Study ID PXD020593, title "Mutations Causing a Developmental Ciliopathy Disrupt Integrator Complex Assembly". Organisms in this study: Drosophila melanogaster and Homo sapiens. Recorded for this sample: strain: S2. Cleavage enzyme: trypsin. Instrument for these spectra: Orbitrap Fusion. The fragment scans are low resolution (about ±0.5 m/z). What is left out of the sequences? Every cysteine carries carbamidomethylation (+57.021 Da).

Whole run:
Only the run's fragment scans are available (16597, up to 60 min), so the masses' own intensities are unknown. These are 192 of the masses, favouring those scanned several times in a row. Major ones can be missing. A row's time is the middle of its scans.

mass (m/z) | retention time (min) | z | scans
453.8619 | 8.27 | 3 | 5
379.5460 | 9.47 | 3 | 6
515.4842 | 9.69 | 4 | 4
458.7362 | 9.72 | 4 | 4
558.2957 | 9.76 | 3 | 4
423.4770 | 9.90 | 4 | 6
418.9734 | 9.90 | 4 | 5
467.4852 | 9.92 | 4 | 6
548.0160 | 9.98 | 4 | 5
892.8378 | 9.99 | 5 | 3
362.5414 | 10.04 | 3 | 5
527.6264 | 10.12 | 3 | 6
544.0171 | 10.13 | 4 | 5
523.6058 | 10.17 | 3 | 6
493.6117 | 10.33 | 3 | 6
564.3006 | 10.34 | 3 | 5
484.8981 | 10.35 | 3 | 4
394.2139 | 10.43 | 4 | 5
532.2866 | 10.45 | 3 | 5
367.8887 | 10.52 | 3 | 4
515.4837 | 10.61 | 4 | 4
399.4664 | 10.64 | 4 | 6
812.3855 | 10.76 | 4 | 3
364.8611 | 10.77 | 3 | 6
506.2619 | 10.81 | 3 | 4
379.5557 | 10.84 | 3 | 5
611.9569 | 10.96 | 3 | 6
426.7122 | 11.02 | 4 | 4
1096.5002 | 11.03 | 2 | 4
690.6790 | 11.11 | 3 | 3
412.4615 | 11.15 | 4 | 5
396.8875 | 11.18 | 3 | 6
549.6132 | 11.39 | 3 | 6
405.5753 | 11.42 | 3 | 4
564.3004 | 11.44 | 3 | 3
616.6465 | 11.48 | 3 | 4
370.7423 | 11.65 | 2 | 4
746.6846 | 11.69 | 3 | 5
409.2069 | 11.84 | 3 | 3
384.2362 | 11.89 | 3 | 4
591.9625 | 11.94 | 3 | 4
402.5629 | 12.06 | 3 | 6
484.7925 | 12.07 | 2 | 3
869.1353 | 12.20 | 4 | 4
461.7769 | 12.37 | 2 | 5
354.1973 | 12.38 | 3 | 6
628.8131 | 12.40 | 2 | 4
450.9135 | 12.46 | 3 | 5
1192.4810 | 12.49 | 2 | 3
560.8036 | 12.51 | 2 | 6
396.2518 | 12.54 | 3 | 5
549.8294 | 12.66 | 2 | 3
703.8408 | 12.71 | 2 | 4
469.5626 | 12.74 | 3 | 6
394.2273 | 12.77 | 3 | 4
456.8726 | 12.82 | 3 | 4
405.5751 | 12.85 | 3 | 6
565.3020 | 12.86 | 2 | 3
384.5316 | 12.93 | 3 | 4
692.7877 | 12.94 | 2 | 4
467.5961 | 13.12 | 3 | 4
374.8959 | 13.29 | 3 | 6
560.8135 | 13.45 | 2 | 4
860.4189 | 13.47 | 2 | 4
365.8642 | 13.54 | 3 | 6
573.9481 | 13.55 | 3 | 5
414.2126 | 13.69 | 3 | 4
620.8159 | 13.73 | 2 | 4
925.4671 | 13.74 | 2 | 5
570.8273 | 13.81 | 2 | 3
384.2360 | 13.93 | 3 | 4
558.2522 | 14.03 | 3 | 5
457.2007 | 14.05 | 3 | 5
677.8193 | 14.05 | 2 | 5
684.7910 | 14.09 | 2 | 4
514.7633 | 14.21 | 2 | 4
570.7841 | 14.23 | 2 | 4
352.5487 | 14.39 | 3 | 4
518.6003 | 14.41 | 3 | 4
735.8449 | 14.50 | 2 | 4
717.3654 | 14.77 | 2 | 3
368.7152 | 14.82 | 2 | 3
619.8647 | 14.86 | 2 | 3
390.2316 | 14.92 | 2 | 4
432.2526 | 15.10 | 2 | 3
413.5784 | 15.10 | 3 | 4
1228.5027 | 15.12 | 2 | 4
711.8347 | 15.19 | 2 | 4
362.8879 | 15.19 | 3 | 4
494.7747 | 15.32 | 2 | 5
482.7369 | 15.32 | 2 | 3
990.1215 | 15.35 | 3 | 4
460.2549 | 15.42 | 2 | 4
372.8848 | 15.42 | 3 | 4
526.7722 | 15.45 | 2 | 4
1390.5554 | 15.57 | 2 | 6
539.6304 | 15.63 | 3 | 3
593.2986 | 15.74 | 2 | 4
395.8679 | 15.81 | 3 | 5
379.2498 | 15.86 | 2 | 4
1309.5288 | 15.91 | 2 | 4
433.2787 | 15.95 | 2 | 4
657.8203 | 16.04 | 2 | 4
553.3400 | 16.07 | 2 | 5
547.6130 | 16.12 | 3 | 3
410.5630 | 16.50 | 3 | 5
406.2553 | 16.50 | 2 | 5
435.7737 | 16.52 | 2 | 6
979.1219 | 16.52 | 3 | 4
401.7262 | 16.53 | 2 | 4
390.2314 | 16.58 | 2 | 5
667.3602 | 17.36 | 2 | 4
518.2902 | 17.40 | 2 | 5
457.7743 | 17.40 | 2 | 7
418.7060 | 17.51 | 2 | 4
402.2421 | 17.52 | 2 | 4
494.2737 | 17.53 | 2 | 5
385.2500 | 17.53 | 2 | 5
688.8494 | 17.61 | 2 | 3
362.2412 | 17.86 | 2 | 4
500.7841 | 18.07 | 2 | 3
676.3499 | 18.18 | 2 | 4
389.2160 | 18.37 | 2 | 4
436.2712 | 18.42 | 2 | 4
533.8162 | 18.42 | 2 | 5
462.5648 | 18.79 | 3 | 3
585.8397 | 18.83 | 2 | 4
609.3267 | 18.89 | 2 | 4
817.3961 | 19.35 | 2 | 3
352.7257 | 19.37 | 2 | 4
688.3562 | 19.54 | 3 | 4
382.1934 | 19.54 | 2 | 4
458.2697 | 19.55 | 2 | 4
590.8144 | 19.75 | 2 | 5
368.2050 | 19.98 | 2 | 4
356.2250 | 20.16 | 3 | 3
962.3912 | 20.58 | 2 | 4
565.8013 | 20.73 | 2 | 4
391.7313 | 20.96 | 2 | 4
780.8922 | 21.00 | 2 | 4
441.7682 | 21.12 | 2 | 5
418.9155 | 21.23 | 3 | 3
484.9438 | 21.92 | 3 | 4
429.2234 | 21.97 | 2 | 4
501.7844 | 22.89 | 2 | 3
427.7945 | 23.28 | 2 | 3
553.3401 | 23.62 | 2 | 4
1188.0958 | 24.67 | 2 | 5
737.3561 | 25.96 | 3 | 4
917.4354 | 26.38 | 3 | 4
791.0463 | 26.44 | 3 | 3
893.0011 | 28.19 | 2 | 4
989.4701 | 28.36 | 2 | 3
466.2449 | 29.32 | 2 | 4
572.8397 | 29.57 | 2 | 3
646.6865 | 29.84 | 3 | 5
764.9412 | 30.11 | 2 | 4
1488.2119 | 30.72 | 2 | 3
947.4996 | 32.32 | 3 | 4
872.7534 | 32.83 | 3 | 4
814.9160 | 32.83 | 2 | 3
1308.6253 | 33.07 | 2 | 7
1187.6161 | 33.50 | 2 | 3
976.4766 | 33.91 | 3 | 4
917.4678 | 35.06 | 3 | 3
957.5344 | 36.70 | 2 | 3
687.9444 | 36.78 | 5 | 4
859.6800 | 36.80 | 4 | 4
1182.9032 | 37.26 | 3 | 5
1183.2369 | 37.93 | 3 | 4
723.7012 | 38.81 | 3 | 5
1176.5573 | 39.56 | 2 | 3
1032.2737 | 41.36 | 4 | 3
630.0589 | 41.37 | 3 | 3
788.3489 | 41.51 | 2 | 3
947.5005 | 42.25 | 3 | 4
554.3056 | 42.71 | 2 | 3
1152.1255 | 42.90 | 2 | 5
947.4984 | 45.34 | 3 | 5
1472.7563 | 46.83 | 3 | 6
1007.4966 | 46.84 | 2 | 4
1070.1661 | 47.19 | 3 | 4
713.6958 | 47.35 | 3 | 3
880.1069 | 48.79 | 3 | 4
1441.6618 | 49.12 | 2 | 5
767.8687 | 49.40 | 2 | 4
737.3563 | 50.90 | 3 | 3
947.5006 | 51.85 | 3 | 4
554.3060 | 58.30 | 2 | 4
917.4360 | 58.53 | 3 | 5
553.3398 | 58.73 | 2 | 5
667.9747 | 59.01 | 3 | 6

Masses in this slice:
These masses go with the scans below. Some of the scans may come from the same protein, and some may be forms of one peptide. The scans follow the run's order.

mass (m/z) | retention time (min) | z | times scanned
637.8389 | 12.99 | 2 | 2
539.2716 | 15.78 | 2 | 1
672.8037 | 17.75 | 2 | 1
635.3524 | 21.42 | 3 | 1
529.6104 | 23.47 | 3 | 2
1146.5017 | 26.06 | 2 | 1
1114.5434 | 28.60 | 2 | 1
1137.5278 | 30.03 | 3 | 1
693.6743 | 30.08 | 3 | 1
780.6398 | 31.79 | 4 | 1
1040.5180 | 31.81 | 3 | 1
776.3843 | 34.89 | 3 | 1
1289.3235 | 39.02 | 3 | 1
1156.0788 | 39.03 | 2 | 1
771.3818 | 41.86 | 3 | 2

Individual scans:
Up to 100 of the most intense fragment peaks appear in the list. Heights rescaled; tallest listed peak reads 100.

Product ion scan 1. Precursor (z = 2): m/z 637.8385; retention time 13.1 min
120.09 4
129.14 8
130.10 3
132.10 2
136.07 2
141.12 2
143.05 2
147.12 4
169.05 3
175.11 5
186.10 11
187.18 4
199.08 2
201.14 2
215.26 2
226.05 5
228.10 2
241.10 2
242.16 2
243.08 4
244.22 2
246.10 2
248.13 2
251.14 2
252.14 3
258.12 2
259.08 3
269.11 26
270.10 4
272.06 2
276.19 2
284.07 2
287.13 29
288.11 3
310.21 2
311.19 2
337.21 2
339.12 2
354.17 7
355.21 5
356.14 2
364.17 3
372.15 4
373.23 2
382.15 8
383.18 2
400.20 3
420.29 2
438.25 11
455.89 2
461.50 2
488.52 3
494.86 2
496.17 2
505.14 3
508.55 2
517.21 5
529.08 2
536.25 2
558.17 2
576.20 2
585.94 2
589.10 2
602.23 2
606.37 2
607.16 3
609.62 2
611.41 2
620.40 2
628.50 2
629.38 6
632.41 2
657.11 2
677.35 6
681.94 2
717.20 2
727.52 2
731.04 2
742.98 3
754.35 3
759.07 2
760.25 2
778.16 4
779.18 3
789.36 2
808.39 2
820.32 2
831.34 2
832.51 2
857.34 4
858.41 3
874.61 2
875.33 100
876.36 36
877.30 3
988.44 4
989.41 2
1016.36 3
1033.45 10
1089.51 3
Possible peptides:
1) ANTLPTTATQTR, probability 99%
Labelled peaks:
169.05 → b(2)-NH3
175.11 → y(1)
186.10 → b(2)
269.11 → b(3)-H2O
276.19 → y(2)
287.13 → b(3)
372.15 → a(4)
382.15 → b(4)-H2O
400.20 → b(4)
438.25 → y(8)++
576.20 → y(5)
677.35 → y(6)
857.34 → y(8)-H2O
875.33 → y(8)
876.36 → y(8) isotope
988.44 → y(9)
989.41 → y(9) isotope
1089.51 → y(10)

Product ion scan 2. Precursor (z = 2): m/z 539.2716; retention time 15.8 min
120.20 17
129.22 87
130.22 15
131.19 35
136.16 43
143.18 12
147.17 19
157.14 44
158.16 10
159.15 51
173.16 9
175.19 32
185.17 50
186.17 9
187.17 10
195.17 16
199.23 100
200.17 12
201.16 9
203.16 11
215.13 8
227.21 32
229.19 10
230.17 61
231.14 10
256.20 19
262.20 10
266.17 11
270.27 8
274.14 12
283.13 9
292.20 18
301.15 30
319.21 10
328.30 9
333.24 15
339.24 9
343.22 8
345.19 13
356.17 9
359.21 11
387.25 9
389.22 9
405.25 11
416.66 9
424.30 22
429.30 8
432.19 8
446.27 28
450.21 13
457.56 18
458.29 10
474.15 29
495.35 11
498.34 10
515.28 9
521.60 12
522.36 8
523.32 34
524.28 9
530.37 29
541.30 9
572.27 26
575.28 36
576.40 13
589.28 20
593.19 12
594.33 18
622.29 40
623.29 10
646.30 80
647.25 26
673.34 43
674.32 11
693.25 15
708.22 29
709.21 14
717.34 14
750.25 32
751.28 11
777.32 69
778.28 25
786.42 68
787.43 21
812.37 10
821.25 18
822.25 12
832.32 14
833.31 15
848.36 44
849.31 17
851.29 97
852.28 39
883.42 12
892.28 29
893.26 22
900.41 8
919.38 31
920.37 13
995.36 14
Possible peptides:
1) SAAAMAEIASR, probability 99%
Labelled peaks:
131.19 → a(2)
157.14 → y(1)-H2O
159.15 → b(2)
175.19 → y(1)
230.17 → b(3)
262.20 → y(2)
283.13 → b(4)-H2O
301.15 → b(4)
333.24 → y(3)
429.30 → y(4)-NH3
432.19 → b(5)
446.27 → y(4)
530.37 → prec-H2O++
575.28 → y(5)
576.40 → y(5) isotope
646.30 → y(6)
647.25 → y(6) isotope
777.32 → y(7)
778.28 → y(7) isotope
848.36 → y(8)
849.31 → y(8) isotope
919.38 → y(9)
920.37 → y(9) isotope

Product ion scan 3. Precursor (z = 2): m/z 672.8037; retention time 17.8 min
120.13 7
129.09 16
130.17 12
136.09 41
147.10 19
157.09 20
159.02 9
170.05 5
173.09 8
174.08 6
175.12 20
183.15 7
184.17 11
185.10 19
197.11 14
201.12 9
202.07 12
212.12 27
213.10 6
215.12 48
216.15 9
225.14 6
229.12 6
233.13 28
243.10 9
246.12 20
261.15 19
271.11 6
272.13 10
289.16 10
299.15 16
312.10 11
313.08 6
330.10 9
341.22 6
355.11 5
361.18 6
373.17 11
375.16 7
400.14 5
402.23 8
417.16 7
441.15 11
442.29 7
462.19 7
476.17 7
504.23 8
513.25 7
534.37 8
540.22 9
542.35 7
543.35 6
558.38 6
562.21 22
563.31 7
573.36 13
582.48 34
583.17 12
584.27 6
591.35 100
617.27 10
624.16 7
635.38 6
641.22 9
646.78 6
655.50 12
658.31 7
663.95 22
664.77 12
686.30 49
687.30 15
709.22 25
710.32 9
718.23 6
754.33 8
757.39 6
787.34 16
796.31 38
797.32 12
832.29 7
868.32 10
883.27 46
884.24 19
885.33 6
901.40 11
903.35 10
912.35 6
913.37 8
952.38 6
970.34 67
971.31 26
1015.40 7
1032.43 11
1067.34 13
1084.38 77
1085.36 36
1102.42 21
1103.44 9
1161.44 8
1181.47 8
Possible peptides:
1) YPNSSSFCINR, probability 99%
Labelled peaks:
120.13 → imm. F
157.09 → y(1)-H2O
175.12 → y(1)
233.13 → a(2)
243.10 → b(2)-H2O
261.15 → b(2)
271.11 → y(2)-H2O
289.16 → y(2)
355.11 → y(5)++
375.16 → b(3)
402.23 → y(3)
462.19 → b(4)
562.21 → y(4)
563.31 → y(4) isotope
591.35 → y(10)++
663.95 → prec-H2O++
709.22 → y(5)
710.32 → y(5) isotope
796.31 → y(6)
797.32 → y(6) isotope
883.27 → y(7)
884.24 → y(7) isotope
952.38 → y(8)-H2O
970.34 → y(8)
971.31 → y(8) isotope
1067.34 → y(9)-NH3
1084.38 → y(9)
1085.36 → y(9) isotope
1181.47 → y(10)

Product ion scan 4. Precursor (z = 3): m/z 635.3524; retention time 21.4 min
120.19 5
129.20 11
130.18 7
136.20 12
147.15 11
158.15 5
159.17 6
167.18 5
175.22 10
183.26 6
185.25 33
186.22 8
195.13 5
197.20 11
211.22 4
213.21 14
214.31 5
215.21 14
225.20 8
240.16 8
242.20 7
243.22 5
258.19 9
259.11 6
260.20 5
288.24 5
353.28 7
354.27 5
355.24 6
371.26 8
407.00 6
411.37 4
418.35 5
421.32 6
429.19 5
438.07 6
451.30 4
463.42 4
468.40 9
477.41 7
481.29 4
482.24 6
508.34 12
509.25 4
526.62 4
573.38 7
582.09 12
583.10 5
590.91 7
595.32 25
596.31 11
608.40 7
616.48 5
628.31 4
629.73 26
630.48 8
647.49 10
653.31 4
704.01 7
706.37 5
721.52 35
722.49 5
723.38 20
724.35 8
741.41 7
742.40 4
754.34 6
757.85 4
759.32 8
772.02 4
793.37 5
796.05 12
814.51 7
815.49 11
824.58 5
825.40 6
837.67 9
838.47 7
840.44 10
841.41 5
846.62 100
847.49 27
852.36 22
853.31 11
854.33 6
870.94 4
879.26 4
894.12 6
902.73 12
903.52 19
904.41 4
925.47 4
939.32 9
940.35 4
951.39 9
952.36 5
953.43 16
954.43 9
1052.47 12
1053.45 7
Possible peptides:
1) VLTCRPILVEQSGYIR, probability 99%
Labelled peaks:
136.20 → imm. Y
175.22 → y(1)
185.25 → a(2)
213.21 → b(2)
288.24 → y(2)
451.30 → y(3)
468.40 → b(8)-H2O++
508.34 → y(4)
509.25 → y(4) isotope
595.32 → y(5)
596.31 → y(5) isotope
630.48 → b(5)
723.38 → y(6)
724.35 → y(6) isotope
796.05 → y(13)++
837.67 → y(14)-H2O++
840.44 → b(7)
841.41 → b(7) isotope
846.62 → y(14)++
852.36 → y(7)
853.31 → y(7) isotope
951.39 → y(8)
952.36 → y(8) isotope
953.43 → b(8)
954.43 → b(8) isotope
1052.47 → b(9)
1053.45 → b(9) isotope

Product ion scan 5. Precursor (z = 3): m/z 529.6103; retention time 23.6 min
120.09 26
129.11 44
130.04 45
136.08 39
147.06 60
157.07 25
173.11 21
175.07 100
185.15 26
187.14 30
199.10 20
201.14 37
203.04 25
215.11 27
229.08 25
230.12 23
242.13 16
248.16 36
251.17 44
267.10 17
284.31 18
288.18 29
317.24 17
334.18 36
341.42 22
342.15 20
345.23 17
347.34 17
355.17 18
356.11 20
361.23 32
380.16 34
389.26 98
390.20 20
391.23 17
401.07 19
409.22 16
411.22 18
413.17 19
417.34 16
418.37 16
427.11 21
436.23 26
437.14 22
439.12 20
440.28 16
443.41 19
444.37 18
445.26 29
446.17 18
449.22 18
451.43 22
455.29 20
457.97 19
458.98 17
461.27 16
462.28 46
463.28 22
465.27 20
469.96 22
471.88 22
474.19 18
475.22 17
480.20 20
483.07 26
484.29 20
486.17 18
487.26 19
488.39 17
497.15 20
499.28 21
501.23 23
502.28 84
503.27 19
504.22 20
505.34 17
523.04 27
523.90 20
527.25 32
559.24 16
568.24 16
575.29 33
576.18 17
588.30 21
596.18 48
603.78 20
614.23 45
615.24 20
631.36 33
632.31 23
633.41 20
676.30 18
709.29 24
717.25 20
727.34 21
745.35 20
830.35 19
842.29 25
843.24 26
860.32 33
Possible peptides:
1) IHEFSIDNELTIR, probability 99%
Labelled peaks:
120.09 → imm. F
157.07 → y(1)-H2O
175.07 → y(1)
251.17 → b(2)
288.18 → y(2)
380.16 → b(3)
389.26 → y(3)
390.20 → y(3) isotope
487.26 → y(8)++
502.28 → y(4)
503.27 → y(4) isotope
527.25 → b(4)
614.23 → b(5)
615.24 → b(5) isotope
631.36 → y(5)
727.34 → b(6)
745.35 → y(6)
842.29 → b(7)
860.32 → y(7)

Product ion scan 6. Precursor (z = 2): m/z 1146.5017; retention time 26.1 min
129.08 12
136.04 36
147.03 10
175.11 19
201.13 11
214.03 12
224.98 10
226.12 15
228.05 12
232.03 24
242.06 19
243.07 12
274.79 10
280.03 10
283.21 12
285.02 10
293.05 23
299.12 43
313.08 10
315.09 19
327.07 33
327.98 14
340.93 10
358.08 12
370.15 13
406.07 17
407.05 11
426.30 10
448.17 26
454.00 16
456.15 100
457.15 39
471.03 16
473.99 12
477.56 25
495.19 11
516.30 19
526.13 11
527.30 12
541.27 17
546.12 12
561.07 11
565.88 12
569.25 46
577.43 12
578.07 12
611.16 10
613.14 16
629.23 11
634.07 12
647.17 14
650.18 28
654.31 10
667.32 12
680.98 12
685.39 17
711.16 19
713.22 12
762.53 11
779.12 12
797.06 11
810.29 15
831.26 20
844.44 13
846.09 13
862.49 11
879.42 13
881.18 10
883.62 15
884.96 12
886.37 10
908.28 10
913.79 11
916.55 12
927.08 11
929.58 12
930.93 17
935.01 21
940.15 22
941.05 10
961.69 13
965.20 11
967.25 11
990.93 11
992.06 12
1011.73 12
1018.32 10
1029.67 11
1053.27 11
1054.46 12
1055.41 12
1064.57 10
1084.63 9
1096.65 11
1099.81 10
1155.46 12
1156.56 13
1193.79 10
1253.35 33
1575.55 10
Possible peptides:
1) YYEILQNDPTFEESDTDGR, probability 99%
Labelled peaks:
175.11 → y(1)
214.03 → y(2)-H2O
232.03 → y(2)
299.12 → a(2)
327.07 → b(2)
448.17 → y(4)
456.15 → b(3)
457.15 → b(3) isotope
541.27 → a(4)
569.25 → b(4)
650.18 → y(6)
654.31 → a(5)
779.12 → y(7)
810.29 → b(6)
862.49 → y(15)++
908.28 → y(8)
1055.41 → y(9)
1156.56 → y(10)
1253.35 → y(11)

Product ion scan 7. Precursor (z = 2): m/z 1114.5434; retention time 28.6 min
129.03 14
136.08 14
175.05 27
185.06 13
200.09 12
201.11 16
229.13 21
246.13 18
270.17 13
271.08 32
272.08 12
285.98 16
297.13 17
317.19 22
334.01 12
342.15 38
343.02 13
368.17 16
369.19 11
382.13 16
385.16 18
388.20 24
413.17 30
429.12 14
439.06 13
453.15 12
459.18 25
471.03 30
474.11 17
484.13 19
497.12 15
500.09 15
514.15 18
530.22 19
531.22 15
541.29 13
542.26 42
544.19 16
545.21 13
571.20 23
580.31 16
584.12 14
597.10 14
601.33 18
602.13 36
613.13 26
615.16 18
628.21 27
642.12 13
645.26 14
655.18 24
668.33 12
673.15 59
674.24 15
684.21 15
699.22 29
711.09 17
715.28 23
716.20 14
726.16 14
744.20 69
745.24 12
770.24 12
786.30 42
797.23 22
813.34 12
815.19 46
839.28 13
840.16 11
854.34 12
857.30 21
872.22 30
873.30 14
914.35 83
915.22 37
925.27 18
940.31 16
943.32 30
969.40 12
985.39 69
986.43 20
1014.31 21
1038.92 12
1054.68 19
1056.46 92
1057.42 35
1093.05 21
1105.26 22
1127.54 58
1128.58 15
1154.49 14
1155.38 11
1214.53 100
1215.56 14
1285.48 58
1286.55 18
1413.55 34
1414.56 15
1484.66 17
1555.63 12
Possible peptides:
1) AAGAAAEMAAGAASAAAGAANAAAAAAR, probability 99%
Labelled peaks:
175.05 → y(1)
200.09 → b(3)
246.13 → y(2)
271.08 → b(4)
317.19 → y(3)
342.15 → b(5)
385.16 → a(6)
388.20 → y(4)
413.17 → b(6)
459.18 → y(5)
514.15 → a(7)
530.22 → y(6)
542.26 → b(7)
601.33 → y(7)
645.26 → a(8)
655.18 → b(8)-H2O
673.15 → b(8)
674.24 → b(8) isotope
715.28 → y(8)
726.16 → b(9)-H2O
744.20 → b(9)
745.24 → b(9) isotope
786.30 → y(9)
797.23 → b(10)-H2O
815.19 → b(10)
839.28 → y(10)-H2O
854.34 → b(11)-H2O
857.30 → y(10)
872.22 → b(11)
873.30 → b(11) isotope
914.35 → y(11)
915.22 → y(11) isotope
925.27 → b(12)-H2O
943.32 → b(12)
985.39 → y(12)
986.43 → y(12) isotope
1014.31 → b(13)
1056.46 → y(13)
1057.42 → y(13) isotope
1127.54 → y(14)
1128.58 → y(14) isotope
1154.49 → b(15)-H2O
1155.38 → b(15)-H2O isotope
1214.53 → y(15)
1215.56 → y(15) isotope
1285.48 → y(16)
1286.55 → y(16) isotope
1413.55 → y(18)
1414.56 → y(18) isotope
1484.66 → y(19)
1555.63 → y(20)

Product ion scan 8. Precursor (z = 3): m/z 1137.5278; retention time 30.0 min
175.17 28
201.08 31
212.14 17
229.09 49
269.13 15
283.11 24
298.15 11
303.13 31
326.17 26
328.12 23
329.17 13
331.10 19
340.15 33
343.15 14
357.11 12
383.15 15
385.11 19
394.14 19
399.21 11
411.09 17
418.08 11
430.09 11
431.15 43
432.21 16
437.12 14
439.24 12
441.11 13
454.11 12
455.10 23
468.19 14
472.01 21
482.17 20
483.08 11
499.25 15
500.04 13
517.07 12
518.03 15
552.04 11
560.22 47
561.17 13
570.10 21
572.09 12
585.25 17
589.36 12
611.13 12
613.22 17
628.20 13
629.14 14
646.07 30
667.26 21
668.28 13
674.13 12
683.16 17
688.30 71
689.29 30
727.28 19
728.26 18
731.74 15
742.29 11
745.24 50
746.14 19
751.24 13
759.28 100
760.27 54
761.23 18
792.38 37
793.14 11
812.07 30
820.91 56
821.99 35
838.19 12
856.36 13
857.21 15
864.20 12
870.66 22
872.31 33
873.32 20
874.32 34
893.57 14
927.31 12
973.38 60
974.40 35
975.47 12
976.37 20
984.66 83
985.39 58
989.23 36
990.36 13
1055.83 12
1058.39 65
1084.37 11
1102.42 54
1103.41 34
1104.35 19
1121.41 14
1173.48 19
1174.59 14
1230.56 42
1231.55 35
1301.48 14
Possible peptides:
1) DLSSDQVEDPIDEPMVGPNAAGAETLAQEQQR, probability 99%
Labelled peaks:
175.17 → y(1)
201.08 → a(2)
229.09 → b(2)
303.13 → y(2)
385.11 → b(4)-H2O
431.15 → y(3)
432.21 → y(3) isotope
518.03 → b(5)
560.22 → y(4)
561.17 → y(4) isotope
628.20 → b(6)-H2O
629.14 → b(6)-NH3
646.07 → b(6)
688.30 → y(5)
689.29 → y(5) isotope
727.28 → b(7)-H2O
742.29 → y(6)-NH3
745.24 → b(7)
746.14 → b(7) isotope
759.28 → y(6)
760.27 → y(6) isotope
792.38 → y(15)++
820.91 → y(16)++
870.66 → y(17)++
872.31 → y(7)
873.32 → y(7) isotope
874.32 → b(8)
973.38 → y(8)
974.40 → y(8) isotope
984.66 → y(19)++
989.23 → b(9)
990.36 → b(9) isotope
1102.42 → y(9)
1103.41 → y(9) isotope
1173.48 → y(10)
1174.59 → y(10) isotope
1230.56 → y(11)
1231.55 → y(11) isotope
1301.48 → y(12)

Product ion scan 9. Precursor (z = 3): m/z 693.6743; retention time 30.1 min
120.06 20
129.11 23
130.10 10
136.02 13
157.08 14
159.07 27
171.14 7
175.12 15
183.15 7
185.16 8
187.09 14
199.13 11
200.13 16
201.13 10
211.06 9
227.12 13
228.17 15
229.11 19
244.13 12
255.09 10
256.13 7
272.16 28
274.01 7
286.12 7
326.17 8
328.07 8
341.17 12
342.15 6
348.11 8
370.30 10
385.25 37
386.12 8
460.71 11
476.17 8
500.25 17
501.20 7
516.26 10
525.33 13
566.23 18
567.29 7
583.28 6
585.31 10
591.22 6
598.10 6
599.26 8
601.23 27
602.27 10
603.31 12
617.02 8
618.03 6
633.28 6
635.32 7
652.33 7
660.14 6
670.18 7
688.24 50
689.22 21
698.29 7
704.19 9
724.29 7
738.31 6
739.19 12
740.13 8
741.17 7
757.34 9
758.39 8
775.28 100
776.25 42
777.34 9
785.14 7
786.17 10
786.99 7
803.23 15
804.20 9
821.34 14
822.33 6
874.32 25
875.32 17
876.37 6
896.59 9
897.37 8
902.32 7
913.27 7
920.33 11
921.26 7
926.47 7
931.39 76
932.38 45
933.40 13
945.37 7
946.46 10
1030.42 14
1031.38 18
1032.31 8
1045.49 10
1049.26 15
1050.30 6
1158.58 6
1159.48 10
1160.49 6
Possible peptides:
1) WSMESTVVEVGVSSTDLPR, probability 99%
Labelled peaks:
157.08 → y(1)-H2O
159.07 → imm. W
175.12 → y(1)
255.09 → y(2)-NH3
272.16 → y(2)
274.01 → b(2)
385.25 → y(3)
386.12 → y(3) isotope
500.25 → y(4)
501.20 → y(4) isotope
525.33 → b(9)++
583.28 → y(5)-H2O
601.23 → y(5)
602.27 → y(5) isotope
603.31 → b(11)++
688.24 → y(6)
689.22 → y(6) isotope
704.19 → b(6)-H2O
757.34 → y(7)-H2O
775.28 → y(7)
776.25 → y(7) isotope
803.23 → b(7)-H2O
804.20 → b(7)-H2O isotope
821.34 → b(7)
822.33 → b(7) isotope
874.32 → y(8)
875.32 → y(8) isotope
902.32 → b(8)-H2O
920.33 → b(8)
921.26 → b(8) isotope
931.39 → y(9)
932.38 → y(9) isotope
1030.42 → y(10)
1031.38 → b(9)-H2O
1032.31 → b(9)-H2O isotope
1049.26 → b(9)
1050.30 → b(9) isotope
1159.48 → y(11)
1160.49 → y(11) isotope

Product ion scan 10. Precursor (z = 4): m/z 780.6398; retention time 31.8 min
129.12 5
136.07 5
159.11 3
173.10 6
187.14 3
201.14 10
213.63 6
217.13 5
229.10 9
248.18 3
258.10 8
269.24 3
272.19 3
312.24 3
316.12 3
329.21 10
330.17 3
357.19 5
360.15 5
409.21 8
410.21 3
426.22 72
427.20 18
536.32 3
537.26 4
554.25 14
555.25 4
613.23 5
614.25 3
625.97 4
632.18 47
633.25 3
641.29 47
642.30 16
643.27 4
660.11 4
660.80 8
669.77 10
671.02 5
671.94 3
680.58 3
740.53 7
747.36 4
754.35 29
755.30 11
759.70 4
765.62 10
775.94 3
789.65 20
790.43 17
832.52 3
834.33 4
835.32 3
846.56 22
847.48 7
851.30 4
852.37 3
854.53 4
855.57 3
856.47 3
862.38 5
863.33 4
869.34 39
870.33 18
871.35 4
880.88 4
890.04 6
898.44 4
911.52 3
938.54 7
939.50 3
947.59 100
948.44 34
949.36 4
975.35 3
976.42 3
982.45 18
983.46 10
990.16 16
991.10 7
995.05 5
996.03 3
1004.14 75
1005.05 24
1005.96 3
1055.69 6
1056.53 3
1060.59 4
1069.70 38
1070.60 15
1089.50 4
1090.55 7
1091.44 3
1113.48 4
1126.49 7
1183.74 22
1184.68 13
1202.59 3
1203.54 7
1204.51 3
Possible peptides:
1) VSEAFHYLSHAQHAISDLMLDLSQPGPR, probability 99%
Labelled peaks:
136.07 → imm. Y
159.11 → a(2)
187.14 → b(2)
272.19 → y(2)
316.12 → b(3)
329.21 → y(3)
409.21 → y(4)-NH3
410.21 → y(4)-NH3 isotope
426.22 → y(4)
427.20 → y(4) isotope
537.26 → y(5)-NH3
554.25 → y(5)
555.25 → y(5) isotope
632.18 → b(17)+++
641.29 → y(6)
642.30 → y(6) isotope
669.77 → b(18)+++
754.35 → y(7)
755.30 → y(7) isotope
789.65 → b(21)+++ or b(14)++
834.33 → b(7)
846.56 → b(15)++
869.34 → y(8)
870.33 → y(8) isotope
947.59 → b(17)++
982.45 → y(9)
983.46 → y(9) isotope
1004.14 → b(18)++
1069.70 → b(19)++
1113.48 → y(10)
1183.74 → b(21)++

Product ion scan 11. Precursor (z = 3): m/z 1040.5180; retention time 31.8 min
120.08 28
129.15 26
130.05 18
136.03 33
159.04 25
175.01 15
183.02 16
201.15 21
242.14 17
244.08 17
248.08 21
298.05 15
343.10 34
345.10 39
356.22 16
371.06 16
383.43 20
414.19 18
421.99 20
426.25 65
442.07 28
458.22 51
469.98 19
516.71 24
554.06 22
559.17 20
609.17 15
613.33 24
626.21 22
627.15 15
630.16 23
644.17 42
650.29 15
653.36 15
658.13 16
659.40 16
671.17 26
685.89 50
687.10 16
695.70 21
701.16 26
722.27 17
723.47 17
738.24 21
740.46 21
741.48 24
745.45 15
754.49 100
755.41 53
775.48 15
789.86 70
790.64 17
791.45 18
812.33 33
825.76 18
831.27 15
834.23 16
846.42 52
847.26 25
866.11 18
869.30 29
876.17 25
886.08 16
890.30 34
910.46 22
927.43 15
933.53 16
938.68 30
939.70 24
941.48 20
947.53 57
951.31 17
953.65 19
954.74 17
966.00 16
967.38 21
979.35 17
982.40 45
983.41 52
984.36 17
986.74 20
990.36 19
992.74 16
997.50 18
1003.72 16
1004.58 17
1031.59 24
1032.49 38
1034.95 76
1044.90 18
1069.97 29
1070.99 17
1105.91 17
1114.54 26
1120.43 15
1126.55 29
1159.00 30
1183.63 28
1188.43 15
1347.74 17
Same neutral mass as scan 10, in a different charge state and at about the same time. The peaks in common include that scan's b(7), b(15)++, b(21)++, y(4), y(7), y(8) and y(9).
Possible peptides:
1) VSEAFHYLSHAQHAISDLMLDLSQPGPR, probability 99%
Labelled peaks:
120.08 → imm. F
136.03 → imm. Y
175.01 → y(1)
426.25 → y(4)
653.36 → b(6)-H2O
685.89 → b(12)++
754.49 → y(7)
755.41 → y(7) isotope
789.86 → b(14)++
834.23 → b(7)
846.42 → b(15)++
869.30 → y(8)
890.30 → b(16)++
947.53 → b(8) or b(17)++
982.40 → y(9)
1183.63 → b(21)++
1347.74 → b(24)++

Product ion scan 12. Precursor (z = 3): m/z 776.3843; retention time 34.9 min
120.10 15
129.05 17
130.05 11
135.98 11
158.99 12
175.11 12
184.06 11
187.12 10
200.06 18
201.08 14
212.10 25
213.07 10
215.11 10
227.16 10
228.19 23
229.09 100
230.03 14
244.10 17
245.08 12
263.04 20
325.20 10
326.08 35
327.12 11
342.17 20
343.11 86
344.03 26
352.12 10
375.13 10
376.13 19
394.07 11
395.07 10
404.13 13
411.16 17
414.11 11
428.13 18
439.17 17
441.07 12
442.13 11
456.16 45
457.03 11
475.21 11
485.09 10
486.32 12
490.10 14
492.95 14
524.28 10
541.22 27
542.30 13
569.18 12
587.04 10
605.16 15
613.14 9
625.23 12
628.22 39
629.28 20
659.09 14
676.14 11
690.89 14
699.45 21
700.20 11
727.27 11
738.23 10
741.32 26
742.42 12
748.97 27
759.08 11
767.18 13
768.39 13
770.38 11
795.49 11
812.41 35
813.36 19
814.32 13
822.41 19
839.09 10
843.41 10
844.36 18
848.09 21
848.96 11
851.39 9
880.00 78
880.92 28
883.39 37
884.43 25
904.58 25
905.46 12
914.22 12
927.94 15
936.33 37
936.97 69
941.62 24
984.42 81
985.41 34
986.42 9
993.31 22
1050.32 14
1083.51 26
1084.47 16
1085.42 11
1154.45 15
Possible peptides:
1) NNNIIDM[+15.9949]VQDAVTAALSHTGAR, probability 99%
Labelled peaks:
175.11 → y(1)
229.09 → b(2)
326.08 → b(3)-NH3
343.11 → b(3)
404.13 → y(4)
439.17 → b(4)-NH3
456.16 → b(4)
457.03 → b(4) isotope
541.22 → y(5)
569.18 → b(5)
628.22 → y(6)
629.28 → y(6) isotope
699.45 → y(14)++
741.32 → y(7)
742.42 → y(7) isotope
748.97 → y(15)++
812.41 → y(8)
813.36 → y(8) isotope
822.41 → y(16)++
880.00 → y(17)++
883.39 → y(9)
884.43 → y(9) isotope
936.33 → y(18)++
984.42 → y(10)
985.41 → y(10) isotope
1083.51 → y(11)
1084.47 → y(11) isotope

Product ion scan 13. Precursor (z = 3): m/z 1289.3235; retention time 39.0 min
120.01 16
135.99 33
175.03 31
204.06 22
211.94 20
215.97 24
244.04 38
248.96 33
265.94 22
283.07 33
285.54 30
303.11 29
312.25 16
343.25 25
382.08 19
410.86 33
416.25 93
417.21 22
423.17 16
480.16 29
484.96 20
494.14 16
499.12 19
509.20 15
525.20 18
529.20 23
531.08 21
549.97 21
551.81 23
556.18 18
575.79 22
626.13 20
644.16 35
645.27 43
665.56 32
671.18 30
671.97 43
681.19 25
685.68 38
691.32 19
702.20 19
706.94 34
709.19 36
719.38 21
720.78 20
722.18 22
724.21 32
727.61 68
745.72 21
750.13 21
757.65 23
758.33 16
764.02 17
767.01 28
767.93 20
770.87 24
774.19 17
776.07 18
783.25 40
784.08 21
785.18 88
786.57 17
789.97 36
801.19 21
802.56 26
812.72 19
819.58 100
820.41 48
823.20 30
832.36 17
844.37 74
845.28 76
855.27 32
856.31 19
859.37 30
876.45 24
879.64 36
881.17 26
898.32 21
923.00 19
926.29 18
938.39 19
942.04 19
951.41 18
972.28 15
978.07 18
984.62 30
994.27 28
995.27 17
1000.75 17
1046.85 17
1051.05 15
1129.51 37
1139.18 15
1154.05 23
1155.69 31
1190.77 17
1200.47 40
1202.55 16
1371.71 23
Possible peptides:
1) ITVALHMIDCADNIAAYLENPAVGLNNQSLDILQR, probability 99%
Labelled peaks:
135.99 → imm. Y
175.03 → y(1)
303.11 → y(2)
416.25 → y(3)
417.21 → y(3) isotope
480.16 → b(5)-H2O
529.20 → y(4)
644.16 → y(5)
671.18 → b(12)++
727.61 → b(13)++
770.87 → y(14)++
819.58 → y(15)++ or b(15)++
844.37 → y(7)
855.27 → b(16)++
876.45 → y(16)++
972.28 → y(8)
984.62 → b(18)-H2O++
994.27 → b(9)
995.27 → b(9) isotope
1200.47 → y(10)

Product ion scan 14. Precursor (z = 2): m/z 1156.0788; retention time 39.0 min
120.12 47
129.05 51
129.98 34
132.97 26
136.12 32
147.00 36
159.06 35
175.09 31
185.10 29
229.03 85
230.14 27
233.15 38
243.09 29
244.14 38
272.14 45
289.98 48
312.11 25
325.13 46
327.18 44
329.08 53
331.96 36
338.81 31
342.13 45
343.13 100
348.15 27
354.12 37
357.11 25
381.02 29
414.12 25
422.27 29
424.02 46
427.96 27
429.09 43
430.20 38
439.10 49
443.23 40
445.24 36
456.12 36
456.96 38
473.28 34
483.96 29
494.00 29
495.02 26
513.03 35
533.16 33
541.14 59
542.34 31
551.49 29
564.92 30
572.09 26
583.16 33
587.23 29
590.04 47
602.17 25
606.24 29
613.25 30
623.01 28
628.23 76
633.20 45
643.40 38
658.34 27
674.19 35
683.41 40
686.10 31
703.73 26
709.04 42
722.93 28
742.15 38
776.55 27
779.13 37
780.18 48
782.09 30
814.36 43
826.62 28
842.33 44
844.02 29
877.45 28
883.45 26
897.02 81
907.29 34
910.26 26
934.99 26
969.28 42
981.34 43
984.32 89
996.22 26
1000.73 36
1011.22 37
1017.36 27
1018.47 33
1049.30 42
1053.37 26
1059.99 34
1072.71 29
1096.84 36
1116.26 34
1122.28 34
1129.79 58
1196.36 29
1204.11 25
Compared with scan 12, the neutral mass is about 15.99 Da lighter. The peaks in common include that scan's b(2), b(3), b(4), y(1), y(5), y(6), y(9) and y(10). Shifted by that mass, divided by the ion's charge: scan 12's y(16)++ to 814.36.
Possible peptides:
1) NNNIIDMVQDAVTAALSHTGAR, probability 90%
Labelled peaks:
175.09 → y(1)
229.03 → b(2)
343.13 → b(3)
456.12 → b(4)
541.14 → y(5)
628.23 → y(6)
814.36 → y(16)++
883.45 → y(9)
984.32 → y(10)

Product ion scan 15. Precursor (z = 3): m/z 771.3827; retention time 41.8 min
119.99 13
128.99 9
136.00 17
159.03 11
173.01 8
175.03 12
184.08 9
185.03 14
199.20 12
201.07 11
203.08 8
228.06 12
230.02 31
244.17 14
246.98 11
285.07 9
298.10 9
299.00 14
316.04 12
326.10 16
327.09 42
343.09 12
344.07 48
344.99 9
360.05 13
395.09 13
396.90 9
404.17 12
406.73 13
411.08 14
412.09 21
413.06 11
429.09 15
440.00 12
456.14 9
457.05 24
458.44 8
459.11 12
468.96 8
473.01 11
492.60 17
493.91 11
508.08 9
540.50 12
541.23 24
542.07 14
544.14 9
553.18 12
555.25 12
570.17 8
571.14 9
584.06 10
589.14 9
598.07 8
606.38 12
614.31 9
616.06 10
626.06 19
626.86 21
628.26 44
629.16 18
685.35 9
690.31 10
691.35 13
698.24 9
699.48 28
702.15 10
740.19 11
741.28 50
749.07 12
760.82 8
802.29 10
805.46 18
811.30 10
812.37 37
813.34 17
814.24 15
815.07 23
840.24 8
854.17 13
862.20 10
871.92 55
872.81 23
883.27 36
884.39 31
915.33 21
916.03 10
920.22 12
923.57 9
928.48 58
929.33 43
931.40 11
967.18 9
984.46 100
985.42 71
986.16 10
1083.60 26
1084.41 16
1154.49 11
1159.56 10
Relative to scan 14, the neutral mass is about 0.98 Da heavier. Shared peaks include that scan's y(1), y(5), y(6), y(9) and y(10).
Possible peptides:
1) NN[+0.9840]NIIDMVQDAVTAALSHTGAR, probability 60%
2) N[+0.9840]NNIIDMVQDAVTAALSHTGAR, probability 40%
Labelled peaks (top candidate):
175.03 → y(1)
228.06 → y(2)-H2O
230.02 → b(2)
285.07 → y(3)-H2O
316.04 → a(3)
326.10 → b(3)-H2O
327.09 → b(3)-NH3
344.07 → b(3)
404.17 → y(4)
541.23 → y(5)
553.18 → b(5)-NH3
570.17 → b(5)
628.26 → y(6)
629.16 → y(6) isotope
685.35 → b(6)
699.48 → y(14)++
741.28 → y(7)
749.07 → y(15)++
812.37 → y(8)
813.34 → y(8) isotope
871.92 → y(17)++
883.27 → y(9)
915.33 → b(8)
928.48 → y(18)++
984.46 → y(10)
985.42 → y(10) isotope
1083.60 → y(11)
1084.41 → y(11) isotope
1154.49 → y(12)

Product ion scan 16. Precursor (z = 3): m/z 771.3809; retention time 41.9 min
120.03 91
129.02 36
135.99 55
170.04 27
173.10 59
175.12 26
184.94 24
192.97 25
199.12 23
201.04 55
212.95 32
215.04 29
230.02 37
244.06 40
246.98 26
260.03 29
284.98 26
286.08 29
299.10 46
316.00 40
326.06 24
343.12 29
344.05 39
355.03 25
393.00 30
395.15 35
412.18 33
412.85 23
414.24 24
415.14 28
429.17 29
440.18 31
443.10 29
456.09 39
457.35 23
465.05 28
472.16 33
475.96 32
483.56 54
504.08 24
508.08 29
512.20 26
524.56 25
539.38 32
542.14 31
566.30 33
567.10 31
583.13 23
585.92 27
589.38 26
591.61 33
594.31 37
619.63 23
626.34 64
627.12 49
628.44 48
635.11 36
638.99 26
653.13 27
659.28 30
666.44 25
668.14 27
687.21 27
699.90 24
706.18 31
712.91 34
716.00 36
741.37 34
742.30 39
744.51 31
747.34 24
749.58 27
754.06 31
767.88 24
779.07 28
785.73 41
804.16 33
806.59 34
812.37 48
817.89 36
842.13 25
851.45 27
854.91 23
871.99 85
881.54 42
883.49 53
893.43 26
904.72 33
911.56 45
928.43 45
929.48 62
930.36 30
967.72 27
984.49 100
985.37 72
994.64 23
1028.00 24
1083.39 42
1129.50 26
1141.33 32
Compared with scan 14, this peptide measures about 0.98 Da heavier. Recurring here: that scan's y(1), y(9) and y(10).
Possible peptides:
1) NN[+0.9840]NIIDMVQDAVTAALSHTGAR, probability 60%
2) N[+0.9840]NNIIDMVQDAVTAALSHTGAR, probability 35%
Labelled peaks (top candidate):
175.12 → y(1)
230.02 → b(2)
286.08 → y(3)-NH3
316.00 → a(3)
326.06 → b(3)-H2O
344.05 → b(3)
429.17 → a(4)
542.14 → y(11)++
619.63 → y(18)+++
741.37 → y(7)
812.37 → y(8)
871.99 → y(17)++
883.49 → y(9)
928.43 → y(18)++
984.49 → y(10)
985.37 → y(10) isotope

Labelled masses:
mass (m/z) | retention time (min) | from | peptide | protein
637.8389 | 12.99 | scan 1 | ANTLPTTATQTR | clone 2.45
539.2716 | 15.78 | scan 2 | SAAAMAEIASR | clone 2.45
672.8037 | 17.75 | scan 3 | YPNSSSFCINR | clone 2.45
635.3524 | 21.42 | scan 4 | VLTCRPILVEQSGYIR | clone 2.45
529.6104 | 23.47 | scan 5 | IHEFSIDNELTIR | clone 2.45
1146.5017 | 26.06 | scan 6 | YYEILQNDPTFEESDTDGR | clone 2.45
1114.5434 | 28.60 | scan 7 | AAGAAAEMAAGAASAAAGAANAAAAAAR | clone 2.45
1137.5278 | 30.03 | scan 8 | DLSSDQVEDPIDEPMVGPNAAGAETLAQEQQR | clone 2.45
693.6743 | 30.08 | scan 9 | WSMESTVVEVGVSSTDLPR | clone 2.45
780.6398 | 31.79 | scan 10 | VSEAFHYLSHAQHAISDLMLDLSQPGPR | clone 2.45
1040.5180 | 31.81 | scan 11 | VSEAFHYLSHAQHAISDLMLDLSQPGPR | clone 2.45
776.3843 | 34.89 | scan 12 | NNNIIDM[+15.9949]VQDAVTAALSHTGAR | clone 2.45
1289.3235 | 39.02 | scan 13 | ITVALHMIDCADNIAAYLENPAVGLNNQSLDILQR | clone 2.45
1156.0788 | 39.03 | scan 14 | NNNIIDMVQDAVTAALSHTGAR | clone 2.45
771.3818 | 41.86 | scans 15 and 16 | NN[+0.9840]NIIDMVQDAVTAALSHTGAR (site uncertain) | clone 2.45

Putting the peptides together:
- Scans 1, 2, 3, 4, 5, 6, 7, 8, 9, 10, 11, 12, 13, 14, 15 and 16: 12 peptides of Large proline-rich protein BAG6 (clone 2.45, B7Z0D3). These scans cover residues 14-26, 140-185, 188-228, 371-389, 399-442, 513-583 and 713-724 of its 1346 residues.